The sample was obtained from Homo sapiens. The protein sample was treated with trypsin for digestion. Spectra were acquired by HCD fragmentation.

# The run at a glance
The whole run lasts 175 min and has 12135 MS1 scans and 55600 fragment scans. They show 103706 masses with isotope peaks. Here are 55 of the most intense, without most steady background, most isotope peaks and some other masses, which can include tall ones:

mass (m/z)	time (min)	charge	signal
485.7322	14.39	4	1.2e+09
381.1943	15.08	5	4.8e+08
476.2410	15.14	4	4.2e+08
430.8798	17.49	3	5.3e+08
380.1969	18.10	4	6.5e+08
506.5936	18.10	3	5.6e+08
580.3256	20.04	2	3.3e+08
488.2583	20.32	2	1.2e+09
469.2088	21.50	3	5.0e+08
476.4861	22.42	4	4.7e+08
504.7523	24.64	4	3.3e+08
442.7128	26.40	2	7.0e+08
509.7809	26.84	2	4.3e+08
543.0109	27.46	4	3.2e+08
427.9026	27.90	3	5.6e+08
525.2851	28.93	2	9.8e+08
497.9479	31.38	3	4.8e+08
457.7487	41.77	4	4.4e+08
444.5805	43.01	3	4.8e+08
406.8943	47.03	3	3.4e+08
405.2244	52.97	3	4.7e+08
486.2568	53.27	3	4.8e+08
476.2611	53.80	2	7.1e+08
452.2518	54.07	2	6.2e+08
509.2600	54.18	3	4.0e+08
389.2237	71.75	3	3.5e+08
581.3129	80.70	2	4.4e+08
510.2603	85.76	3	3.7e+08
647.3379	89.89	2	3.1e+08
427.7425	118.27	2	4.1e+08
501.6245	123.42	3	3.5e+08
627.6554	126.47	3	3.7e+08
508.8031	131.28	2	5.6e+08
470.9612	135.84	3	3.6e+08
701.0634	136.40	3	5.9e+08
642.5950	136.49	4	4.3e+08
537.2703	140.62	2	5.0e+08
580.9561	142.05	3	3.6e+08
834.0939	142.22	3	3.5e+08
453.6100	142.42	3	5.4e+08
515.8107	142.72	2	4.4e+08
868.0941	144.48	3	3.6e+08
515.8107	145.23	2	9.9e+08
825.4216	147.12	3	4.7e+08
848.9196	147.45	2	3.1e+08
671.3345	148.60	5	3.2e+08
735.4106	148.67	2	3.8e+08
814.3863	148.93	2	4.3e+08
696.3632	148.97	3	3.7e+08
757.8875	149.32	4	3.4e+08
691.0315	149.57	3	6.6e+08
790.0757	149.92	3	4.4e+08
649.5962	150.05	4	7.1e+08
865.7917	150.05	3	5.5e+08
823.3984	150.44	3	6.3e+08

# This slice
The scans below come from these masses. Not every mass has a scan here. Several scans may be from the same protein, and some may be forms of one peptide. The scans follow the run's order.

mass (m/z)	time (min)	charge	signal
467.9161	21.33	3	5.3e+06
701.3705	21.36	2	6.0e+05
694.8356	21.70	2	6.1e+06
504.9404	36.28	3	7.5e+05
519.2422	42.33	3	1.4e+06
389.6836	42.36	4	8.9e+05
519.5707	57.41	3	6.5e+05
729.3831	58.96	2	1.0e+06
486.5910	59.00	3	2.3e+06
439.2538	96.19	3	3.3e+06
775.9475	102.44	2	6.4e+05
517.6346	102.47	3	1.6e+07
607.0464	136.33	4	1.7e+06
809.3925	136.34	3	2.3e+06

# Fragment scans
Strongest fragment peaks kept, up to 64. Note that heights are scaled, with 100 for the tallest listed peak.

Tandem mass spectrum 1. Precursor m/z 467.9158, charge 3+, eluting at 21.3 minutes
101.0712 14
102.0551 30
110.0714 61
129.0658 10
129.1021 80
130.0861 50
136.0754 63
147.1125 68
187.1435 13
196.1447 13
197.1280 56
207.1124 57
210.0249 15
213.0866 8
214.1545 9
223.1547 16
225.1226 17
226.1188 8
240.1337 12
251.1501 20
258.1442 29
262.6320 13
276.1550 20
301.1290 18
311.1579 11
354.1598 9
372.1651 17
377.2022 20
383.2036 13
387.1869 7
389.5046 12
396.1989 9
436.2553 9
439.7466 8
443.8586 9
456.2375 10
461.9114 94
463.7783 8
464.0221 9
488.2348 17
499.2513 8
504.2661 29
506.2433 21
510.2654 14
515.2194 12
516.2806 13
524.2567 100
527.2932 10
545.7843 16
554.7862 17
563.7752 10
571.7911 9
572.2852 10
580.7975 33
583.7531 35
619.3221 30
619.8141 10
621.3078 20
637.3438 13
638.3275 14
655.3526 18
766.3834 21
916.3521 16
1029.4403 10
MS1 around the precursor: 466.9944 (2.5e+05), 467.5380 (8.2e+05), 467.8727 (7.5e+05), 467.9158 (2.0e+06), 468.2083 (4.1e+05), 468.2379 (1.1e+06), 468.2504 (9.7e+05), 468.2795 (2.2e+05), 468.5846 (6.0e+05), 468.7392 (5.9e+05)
Rank 1: QLERQQLETEK (confident)
From: Ezrin (EZR, P15311)
Annotated peaks: 461.9114 p-H2O+++, 129.1021 y1-H2O+, 147.1125 y1+, 130.0861 y1-NH3+, 580.7975 y9++, 619.3221 y5+, 102.0551 E immonium, 504.2661 b8-H2O++, 258.1442 y2-H2O+, 506.2433 y4+, 766.3834 b6-NH3+, 377.2022 y3+, 276.1550 y2+, 655.3526 b5+, 554.7862 b9-H2O++, 225.1226 b2-NH3+, 488.2348 y4-H2O+, 101.0712 a1+, 510.2654 b4-NH3+, 638.3275 b5-NH3+, 637.3438 y10++, 383.2036 b6-H2O++, 516.2806 y8++, 527.2932 b4+, 572.2852 y9-NH3++, 214.1545 a2+, 571.7911 y9-H2O++, 439.7466 b7-H2O++, 499.2513 int. QQLE

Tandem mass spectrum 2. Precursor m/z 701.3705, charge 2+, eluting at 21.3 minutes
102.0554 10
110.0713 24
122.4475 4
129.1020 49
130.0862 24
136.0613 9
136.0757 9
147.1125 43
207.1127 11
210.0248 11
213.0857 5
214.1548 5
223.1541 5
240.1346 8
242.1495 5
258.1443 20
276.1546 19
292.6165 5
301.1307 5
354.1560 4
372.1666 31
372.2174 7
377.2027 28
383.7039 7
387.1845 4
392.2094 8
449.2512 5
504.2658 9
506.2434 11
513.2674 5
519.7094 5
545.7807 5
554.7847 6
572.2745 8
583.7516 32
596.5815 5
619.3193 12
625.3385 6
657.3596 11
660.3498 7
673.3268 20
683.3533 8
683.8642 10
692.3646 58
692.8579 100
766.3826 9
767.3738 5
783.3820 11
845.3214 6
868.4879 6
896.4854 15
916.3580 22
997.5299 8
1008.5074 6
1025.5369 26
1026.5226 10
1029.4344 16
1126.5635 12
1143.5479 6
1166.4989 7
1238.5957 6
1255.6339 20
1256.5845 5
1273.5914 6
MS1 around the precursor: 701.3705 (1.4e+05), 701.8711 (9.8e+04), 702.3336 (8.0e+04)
Same neutral mass as scan 1, in a different charge state and at about the same time. The peaks in common include scan 1's y1+, y2+, y3+, y4+ and y5+.
Rank 1: QLERQQLETEK (confident)
From: Ezrin (EZR, P15311)
Annotated peaks: 692.8579 p-NH3++, 692.3646 p-H2O++, 129.1020 y1-H2O+, 147.1125 y1+, 377.2027 y3+, 1025.5369 b8+, 130.0862 y1-NH3+, 258.1443 y2-H2O+, 1255.6339 b10+, 276.1546 y2+, 896.4854 b7+, 1126.5635 b9+, 619.3193 y5+, 506.2434 y4+, 102.0554 E immonium, 504.2658 b8-H2O++, 766.3826 b6-NH3+, 392.2094 b6++, 572.2745 y9-NH3++, 1238.5957 b10-NH3+, 1143.5479 y9-NH3+, 554.7847 b9-H2O++, 1008.5074 b8-NH3+, 242.1495 b2+, 513.2674 b8++, 214.1548 a2+

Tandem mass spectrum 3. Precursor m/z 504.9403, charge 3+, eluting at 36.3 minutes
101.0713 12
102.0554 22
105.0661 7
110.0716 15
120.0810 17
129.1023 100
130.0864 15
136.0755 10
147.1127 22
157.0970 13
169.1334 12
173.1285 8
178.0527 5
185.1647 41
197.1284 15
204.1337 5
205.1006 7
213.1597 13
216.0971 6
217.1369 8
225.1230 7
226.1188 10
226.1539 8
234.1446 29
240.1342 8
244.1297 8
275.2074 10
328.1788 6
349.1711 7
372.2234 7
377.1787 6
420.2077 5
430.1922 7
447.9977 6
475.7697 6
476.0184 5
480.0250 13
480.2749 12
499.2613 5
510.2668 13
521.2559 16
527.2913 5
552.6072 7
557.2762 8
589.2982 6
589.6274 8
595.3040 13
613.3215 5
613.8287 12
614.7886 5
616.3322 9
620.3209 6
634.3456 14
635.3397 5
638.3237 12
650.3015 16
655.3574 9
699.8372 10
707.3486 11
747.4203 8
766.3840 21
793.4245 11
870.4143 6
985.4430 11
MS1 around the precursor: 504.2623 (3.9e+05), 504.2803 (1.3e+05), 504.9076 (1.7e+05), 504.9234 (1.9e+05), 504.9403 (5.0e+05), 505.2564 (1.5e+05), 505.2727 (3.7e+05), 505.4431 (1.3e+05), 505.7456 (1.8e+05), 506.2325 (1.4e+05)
Rank 1: (-17.03)-QLERQQLETEKK (confident)
From: Ezrin (EZR, P15311)
Annotated peaks: 129.1023 y1-H2O+, 147.1127 y1+, 102.0554 E immonium, 766.3840 b6+, 130.0864 y1-NH3+, 197.1284 a2+, 634.3456 y5+, 510.2668 b4+, 638.3237 b5+, 101.0713 Q immonium, 275.2074 y2+, 616.3322 y5-H2O+, 747.4203 y6+, 225.1230 b2+, 499.2613 p-NH3+++, 527.2913 int. LERQ

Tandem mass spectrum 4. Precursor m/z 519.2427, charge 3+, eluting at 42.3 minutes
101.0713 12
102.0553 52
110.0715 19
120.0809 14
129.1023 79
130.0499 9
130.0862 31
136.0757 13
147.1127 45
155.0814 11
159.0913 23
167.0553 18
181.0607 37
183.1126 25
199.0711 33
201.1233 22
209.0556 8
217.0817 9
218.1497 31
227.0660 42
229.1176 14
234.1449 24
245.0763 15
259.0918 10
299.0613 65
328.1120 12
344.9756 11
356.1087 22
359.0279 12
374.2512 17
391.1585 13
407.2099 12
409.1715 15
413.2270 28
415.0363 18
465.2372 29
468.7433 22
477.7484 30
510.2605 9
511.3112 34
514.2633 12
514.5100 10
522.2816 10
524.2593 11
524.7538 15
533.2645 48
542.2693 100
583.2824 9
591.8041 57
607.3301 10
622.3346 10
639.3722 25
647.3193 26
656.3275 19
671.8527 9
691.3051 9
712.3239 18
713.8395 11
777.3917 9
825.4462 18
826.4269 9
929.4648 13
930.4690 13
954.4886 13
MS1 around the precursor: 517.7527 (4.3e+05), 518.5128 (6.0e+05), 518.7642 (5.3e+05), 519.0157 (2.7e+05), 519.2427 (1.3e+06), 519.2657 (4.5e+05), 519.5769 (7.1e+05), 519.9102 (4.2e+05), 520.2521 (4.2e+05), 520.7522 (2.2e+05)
Rank 1: EDEVEEWQHRAK (confident)
From: Ezrin (EZR, P15311)
Annotated peaks: 542.2693 y8++, 129.1023 y1-H2O+, 591.8041 y9++, 102.0553 a1+, 533.2645 y8-H2O++, 147.1127 y1+, 227.0660 b2-H2O+, 511.3112 y4+, 130.0862 y1-NH3+, 218.1497 y2+, 477.7484 y7++, 413.2270 y6++, 647.3193 y10-H2O++, 639.3722 y5+, 159.0913 W immonium, 356.1087 b3-H2O+, 201.1233 y2-NH3+, 468.7433 y7-H2O++, 656.3275 y10++, 110.0715 H immonium, 825.4462 y6+, 374.2512 y3+, 245.0763 b2+, 229.1176 int. EV, 954.4886 y7+, 101.0713 Q immonium, 713.8395 y11++, 259.0918 int. EE, 217.0817 a2+

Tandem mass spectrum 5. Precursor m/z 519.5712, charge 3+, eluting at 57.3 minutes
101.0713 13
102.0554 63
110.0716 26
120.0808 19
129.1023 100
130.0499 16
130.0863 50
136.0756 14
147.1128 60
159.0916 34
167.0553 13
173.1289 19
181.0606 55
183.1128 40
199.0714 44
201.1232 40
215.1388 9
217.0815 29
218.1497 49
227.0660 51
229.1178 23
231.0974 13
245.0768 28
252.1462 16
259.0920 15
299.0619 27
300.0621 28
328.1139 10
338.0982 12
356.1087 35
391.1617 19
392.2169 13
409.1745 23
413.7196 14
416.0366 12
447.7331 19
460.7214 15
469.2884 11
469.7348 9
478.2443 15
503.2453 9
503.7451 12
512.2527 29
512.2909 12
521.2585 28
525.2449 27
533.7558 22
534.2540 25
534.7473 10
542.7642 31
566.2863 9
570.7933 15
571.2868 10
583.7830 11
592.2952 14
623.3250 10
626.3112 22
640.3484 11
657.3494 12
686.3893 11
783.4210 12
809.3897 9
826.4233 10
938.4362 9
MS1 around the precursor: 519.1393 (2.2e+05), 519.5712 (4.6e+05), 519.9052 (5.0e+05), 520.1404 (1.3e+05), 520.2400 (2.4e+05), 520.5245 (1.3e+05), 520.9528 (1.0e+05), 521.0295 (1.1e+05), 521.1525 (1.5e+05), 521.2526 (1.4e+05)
Against scan 4, this peptide measures about 0.99 Da heavier. Recurring here: that scan's b2+, y1+ and y2+. Moved by the same mass, divided by the ion's charge: that scan's y4+ to 512.2909, y5+ to 640.3484, y6+ to 826.4233, y6++ to 413.7196, y7++ to 478.2443.
Rank 1: EDEVEEWQHR(+0.98)AK (probable)
From: Ezrin (EZR, P15311)
Annotated peaks: 129.1023 y1-H2O+, 102.0554 a1+, 147.1128 y1+, 227.0660 b2-H2O+, 130.0863 y1-NH3+, 218.1497 y2+, 201.1232 y2-NH3+, 356.1087 b3-H2O+, 159.0916 W immonium, 542.7642 y8++, 217.0815 a2+, 245.0768 b2+, 110.0716 H immonium, 534.2540 y8-NH3++, 229.1178 int. EV, 533.7558 y8-H2O++, 478.2443 y7++, 259.0920 int. EE, 592.2952 y9++, 413.7196 y6++, 101.0713 Q immonium, 231.0974 int. EE-CO, 512.2909 y4+, 583.7830 y9-NH3++, 640.3484 y5+, 826.4233 y6+, 623.3250 y5-NH3+, 809.3897 y6-NH3+, 469.7348 y7-NH3++, 938.4362 y7-NH3+

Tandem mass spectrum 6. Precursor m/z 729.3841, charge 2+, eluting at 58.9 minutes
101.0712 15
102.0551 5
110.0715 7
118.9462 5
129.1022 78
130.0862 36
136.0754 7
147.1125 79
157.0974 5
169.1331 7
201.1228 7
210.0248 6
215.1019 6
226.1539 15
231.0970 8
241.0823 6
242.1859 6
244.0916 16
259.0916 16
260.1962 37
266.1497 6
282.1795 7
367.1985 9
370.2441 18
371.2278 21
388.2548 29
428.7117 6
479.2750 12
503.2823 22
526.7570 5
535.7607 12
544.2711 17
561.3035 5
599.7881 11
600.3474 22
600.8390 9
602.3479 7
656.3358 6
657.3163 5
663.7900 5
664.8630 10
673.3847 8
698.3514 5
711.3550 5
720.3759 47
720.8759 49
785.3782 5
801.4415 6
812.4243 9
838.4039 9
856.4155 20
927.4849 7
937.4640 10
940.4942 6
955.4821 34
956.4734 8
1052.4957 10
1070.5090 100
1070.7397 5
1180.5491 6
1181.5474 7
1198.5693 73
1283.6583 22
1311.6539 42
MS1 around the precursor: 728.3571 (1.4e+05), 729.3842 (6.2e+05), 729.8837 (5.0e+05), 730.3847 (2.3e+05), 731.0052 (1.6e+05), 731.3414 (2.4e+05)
Rank 1: EELERQAVDQIK (confident)
From: Ezrin (EZR, P15311)
Annotated peaks: 1070.5090 b9+, 147.1125 y1+, 129.1022 y1-H2O+, 1198.5693 b10+, 720.8759 p-NH3++, 720.3759 p-H2O++, 1311.6539 b11+, 260.1962 y2+, 130.0862 y1-NH3+, 955.4821 b8+, 388.2548 y3+, 503.2823 y4+, 1283.6583 a11+, 371.2278 y3-NH3+, 856.4155 b7+, 370.2441 y3-H2O+, 259.0916 b2+, 244.0916 int. DQ, 101.0712 Q immonium, 479.2750 y8++, 535.7607 b9++, 599.7881 b10++, 1052.4957 b9-H2O+, 664.8630 y11++, 937.4640 b8-H2O+, 838.4039 b7-H2O+, 231.0970 a2+, 673.3847 y6+, 927.4849 a8+, 602.3479 y5+, 1181.5474 b10-NH3+, 801.4415 y7+, 241.0823 b2-H2O+, 215.1019 int. VD, 242.1859 y2-H2O+, 1180.5491 b10-H2O+, 428.7117 b7++, 656.3358 b11++, 526.7570 b9-H2O++, 102.0551 a1+, 785.3782 b6+, 657.3163 b5+

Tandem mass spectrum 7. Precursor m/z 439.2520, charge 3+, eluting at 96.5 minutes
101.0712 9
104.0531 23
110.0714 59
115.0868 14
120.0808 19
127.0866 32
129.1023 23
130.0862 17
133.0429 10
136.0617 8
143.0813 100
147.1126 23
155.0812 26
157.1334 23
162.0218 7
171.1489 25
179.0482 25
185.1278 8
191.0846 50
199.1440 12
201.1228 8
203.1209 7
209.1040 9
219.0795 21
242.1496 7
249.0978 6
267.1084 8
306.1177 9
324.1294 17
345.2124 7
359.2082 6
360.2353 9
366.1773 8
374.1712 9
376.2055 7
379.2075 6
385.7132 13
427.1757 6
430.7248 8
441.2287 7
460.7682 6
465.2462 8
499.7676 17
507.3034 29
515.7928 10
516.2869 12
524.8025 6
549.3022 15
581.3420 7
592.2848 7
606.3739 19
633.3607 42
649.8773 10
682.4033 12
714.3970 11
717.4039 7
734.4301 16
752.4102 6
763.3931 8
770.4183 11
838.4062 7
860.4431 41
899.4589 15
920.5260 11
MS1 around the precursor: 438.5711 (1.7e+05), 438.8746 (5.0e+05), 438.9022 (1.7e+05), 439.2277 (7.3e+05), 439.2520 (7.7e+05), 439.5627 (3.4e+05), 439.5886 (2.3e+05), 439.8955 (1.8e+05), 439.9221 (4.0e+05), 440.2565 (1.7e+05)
Rank 1: GPLQSVQVFGRK (confident)
From: Small ribosomal subunit protein uS9 (RPS16, P62249)
Annotated peaks: 127.0866 a2+, 507.3034 y4+, 155.0812 b2+, 147.1126 y1+, 129.1023 y1-H2O+, 120.0808 F immonium, 606.3739 y5+, 130.0862 y1-NH3+, 734.4301 y6+, 516.2869 y9-NH3++, 920.5260 y8+, 515.7928 y9-H2O++, 360.2353 y3+, 101.0712 Q immonium, 465.2462 b5-H2O+, 581.3420 y10++, 717.4039 y6-NH3+, 359.2082 y6-NH3++, 460.7682 y8++, 524.8025 y9++

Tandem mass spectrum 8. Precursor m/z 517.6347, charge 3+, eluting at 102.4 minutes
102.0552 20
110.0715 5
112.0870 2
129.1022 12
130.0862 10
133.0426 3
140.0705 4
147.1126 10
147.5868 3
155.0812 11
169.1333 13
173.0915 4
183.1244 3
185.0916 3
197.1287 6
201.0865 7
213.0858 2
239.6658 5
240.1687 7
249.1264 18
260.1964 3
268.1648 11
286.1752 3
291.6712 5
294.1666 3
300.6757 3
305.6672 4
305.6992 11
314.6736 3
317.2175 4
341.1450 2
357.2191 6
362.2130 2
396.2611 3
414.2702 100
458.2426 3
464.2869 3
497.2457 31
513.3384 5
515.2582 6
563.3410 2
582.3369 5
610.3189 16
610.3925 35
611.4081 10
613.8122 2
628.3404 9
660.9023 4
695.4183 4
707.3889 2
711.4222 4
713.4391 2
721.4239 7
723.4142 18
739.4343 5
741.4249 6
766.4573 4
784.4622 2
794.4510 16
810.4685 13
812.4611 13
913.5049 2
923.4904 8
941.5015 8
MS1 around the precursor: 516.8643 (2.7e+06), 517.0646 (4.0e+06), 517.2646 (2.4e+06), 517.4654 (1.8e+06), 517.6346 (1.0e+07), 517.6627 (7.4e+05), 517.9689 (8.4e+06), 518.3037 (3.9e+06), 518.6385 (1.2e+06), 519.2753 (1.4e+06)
Rank 1: ETQRLLAEPVPGIK (confident)
From: Ubiquitin-conjugating enzyme E2 N (UBE2N, P61088) (or a close relative)
Annotated peaks: 414.2702 y4+, 610.3925 y6+, 497.2457 b4-H2O+, 102.0552 a1+, 249.1264 b4-H2O++, 723.4142 b6-H2O+, 794.4510 b7-H2O+, 810.4685 y8+, 169.1333 int. PV-CO, 812.4611 b7+, 129.1022 y1-H2O+, 305.6992 y6++, 268.1648 int. PGI, 155.0812 int. PG, 147.1126 y1+, 130.0862 y1-NH3+, 628.3404 b5+, 941.5015 b8+, 923.4904 b8-H2O+, 201.0865 int. AE, 721.4239 y7-H2O+, 741.4249 b6+, 515.2582 b4+, 197.1287 int. PV, 513.3384 y5+, 739.4343 y7+, 660.9023 y12++, 711.4222 y13++, 317.2175 y3+, 173.0915 int. AE-CO, 305.6672 b5-H2O++, 396.2611 y4-H2O+, 260.1964 y2+, 464.2869 int. PVPGI, 314.6736 b5++, 341.1450 b3-H2O+, 913.5049 a8+, 362.2130 b6-H2O++, 213.0858 b2-H2O+, 784.4622 a7+, 112.0870 R-NH3 immonium

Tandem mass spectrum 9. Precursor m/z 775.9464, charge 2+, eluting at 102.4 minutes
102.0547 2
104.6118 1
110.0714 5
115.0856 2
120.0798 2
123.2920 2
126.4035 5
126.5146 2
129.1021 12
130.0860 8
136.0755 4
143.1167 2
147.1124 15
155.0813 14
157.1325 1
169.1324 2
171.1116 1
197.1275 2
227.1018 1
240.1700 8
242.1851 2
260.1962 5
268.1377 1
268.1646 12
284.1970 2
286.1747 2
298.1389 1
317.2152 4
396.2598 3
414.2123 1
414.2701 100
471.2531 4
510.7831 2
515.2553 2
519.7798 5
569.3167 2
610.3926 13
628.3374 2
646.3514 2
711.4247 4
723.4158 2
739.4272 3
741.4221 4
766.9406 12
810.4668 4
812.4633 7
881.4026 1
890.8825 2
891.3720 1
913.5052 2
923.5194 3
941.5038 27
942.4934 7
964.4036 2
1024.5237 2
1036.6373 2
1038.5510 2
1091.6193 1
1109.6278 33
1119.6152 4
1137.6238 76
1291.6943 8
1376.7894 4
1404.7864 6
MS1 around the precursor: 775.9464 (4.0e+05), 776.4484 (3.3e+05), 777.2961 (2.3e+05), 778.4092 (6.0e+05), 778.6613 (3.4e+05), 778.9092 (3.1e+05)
The same neutral mass as scan 8, at another charge and at about the same time. Recurring here: that scan's y1+, y2+, y3+, y4+, y6+, y7+, y8+ and y13++.
Rank 1: ETQRLLAEPVPGIK (confident)
From: Ubiquitin-conjugating enzyme E2 N (UBE2N, P61088) (or a close relative)
Annotated peaks: 414.2701 y4+, 1137.6238 b10+, 1109.6278 a10+, 941.5038 b8+, 147.1124 y1+, 155.0813 int. PG, 610.3926 y6+, 268.1646 int. PGI, 766.9406 p-H2O++, 129.1021 y1-H2O+, 1291.6943 b12+, 130.0860 y1-NH3+, 812.4633 b7+, 1404.7864 b13+, 260.1962 y2+, 519.7798 b9++, 1376.7894 a13+, 317.2152 y3+, 810.4668 y8+, 741.4221 b6+, 711.4247 y13++, 1119.6152 b10-H2O+, 471.2531 b8++, 396.2598 y4-H2O+, 739.4272 y7+, 569.3167 b10++, 169.1324 int. PV-CO, 242.1851 y2-H2O+, 913.5052 a8+, 143.1167 int. GI-CO, 197.1275 int. PV, 723.4158 b6-H2O+, 1038.5510 b9+, 102.0547 a1+, 515.2553 b4+, 646.3514 b12++, 628.3374 b5+, 1036.6373 y10+, 227.1018 int. EP, 171.1116 int. GI, 298.1389 int. AEP

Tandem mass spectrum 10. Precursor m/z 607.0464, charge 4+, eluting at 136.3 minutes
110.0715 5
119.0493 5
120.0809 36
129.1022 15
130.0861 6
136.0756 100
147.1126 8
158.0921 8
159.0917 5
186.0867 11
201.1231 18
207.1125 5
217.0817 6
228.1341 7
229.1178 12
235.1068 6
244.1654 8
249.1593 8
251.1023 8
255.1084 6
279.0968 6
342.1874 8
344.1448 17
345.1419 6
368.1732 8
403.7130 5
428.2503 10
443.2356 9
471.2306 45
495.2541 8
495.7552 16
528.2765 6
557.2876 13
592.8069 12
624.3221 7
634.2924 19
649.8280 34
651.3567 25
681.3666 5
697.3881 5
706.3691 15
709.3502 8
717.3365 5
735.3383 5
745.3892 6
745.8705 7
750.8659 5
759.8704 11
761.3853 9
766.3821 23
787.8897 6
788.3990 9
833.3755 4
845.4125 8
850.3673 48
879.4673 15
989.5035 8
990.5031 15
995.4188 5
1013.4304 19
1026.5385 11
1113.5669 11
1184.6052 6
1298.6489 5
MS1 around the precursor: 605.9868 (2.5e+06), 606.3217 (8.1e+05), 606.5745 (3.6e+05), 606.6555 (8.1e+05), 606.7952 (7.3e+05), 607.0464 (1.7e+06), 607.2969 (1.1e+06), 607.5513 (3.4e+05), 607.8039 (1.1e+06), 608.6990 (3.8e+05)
Rank 1: RGQEYTDYINASFIDGYRQK picked at isotope +1 (confident)
From: Receptor-type tyrosine-protein phosphatase epsilon (PTPRE, P23469)
Annotated peaks: 136.0756 Y immonium, 850.3673 b7+, 471.2306 b4+, 120.0809 F immonium, 649.8280 y11++, 651.3567 y5+, 766.3821 y6+, 634.2924 b5+, 1013.4304 b8+, 201.1231 int. ID-CO, 879.4673 y7+, 129.1022 y1-H2O+, 706.3691 y12++, 557.2876 y9++, 229.1178 int. ID, 592.8069 y10++, 1113.5669 y9+, 186.0867 int. GQ, 1026.5385 y8+, 443.2356 a4+, 368.1732 b6++, 251.1023 int. DY-CO, 147.1126 y1+, 158.0921 int. GQ-CO, 342.1874 b3+, 845.4125 y14++, 228.1341 int. IN, 217.0817 int. TD, 235.1068 int. SF, 1184.6052 y10+, 279.0968 int. DY, 130.0861 y1-NH3+, 1298.6489 y11+, 207.1125 int. SF-CO, 735.3383 b6+, 717.3365 b18+++, 995.4188 b8-H2O+

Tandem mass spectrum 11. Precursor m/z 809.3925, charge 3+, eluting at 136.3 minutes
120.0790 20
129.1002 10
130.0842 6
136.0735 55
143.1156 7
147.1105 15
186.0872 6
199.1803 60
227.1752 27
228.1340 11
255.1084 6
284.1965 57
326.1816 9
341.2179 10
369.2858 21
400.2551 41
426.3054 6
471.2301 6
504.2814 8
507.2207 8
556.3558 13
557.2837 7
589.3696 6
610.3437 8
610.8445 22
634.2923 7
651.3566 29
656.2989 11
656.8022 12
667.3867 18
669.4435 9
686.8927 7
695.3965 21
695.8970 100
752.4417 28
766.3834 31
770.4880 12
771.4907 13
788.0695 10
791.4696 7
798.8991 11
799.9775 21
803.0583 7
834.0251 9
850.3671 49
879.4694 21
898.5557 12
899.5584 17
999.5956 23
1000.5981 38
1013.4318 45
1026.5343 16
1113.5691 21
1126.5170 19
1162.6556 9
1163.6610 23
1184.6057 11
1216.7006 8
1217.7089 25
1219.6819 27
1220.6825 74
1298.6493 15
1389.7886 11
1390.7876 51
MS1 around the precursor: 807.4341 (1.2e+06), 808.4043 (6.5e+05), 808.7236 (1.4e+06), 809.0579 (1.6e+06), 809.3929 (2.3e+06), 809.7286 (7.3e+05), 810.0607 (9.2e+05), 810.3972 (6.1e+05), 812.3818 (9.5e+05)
Rank 1: RGQEYTDYINASFIDGYRQK picked at isotope +2 (confident)
From: Receptor-type tyrosine-protein phosphatase epsilon (PTPRE, P23469)
Annotated peaks: 136.0735 Y immonium, 850.3671 b7+, 1013.4318 b8+, 766.3834 y6+, 651.3566 y5+, 879.4694 y7+, 1113.5691 y9+, 120.0790 F immonium, 1126.5170 b9+, 1026.5343 y8+, 1298.6493 y11+, 147.1105 y1+, 656.8022 b11++ 13C, 656.2989 b11++, 1184.6057 y10+, 326.1816 y5++, 507.2207 b8++, 634.2923 b5+, 557.2837 y9++, 471.2301 b4+, 130.0842 y1-NH3+

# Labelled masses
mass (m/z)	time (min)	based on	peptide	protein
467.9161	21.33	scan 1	QLERQQLETEK	EZR
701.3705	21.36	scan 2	QLERQQLETEK	EZR
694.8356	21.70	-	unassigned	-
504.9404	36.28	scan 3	(-17.03)-QLERQQLETEKK	EZR
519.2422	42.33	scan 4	EDEVEEWQHRAK	EZR
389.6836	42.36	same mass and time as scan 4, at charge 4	EDEVEEWQHRAK	EZR
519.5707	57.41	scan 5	EDEVEEWQHR(+0.98)AK	EZR
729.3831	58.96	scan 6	EELERQAVDQIK	EZR
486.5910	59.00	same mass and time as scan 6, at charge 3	EELERQAVDQIK	EZR
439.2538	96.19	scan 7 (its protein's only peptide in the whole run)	GPLQSVQVFGRK	RPS16 (rests on one peptide)
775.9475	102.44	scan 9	ETQRLLAEPVPGIK	UBE2N (or a close relative)
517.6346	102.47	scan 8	ETQRLLAEPVPGIK	UBE2N (or a close relative)
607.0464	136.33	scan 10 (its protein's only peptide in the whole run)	RGQEYTDYINASFIDGYRQK picked at isotope +1	PTPRE (rests on one peptide)
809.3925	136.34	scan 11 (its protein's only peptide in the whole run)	RGQEYTDYINASFIDGYRQK picked at isotope +2	PTPRE (rests on one peptide)

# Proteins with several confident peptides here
- Scans 1, 2, 3, 4, 5 and 6: 4 peptides of Ezrin (EZR, P15311). These scans cover residues 317-328, 401-412 and 439-450 of its 586 residues.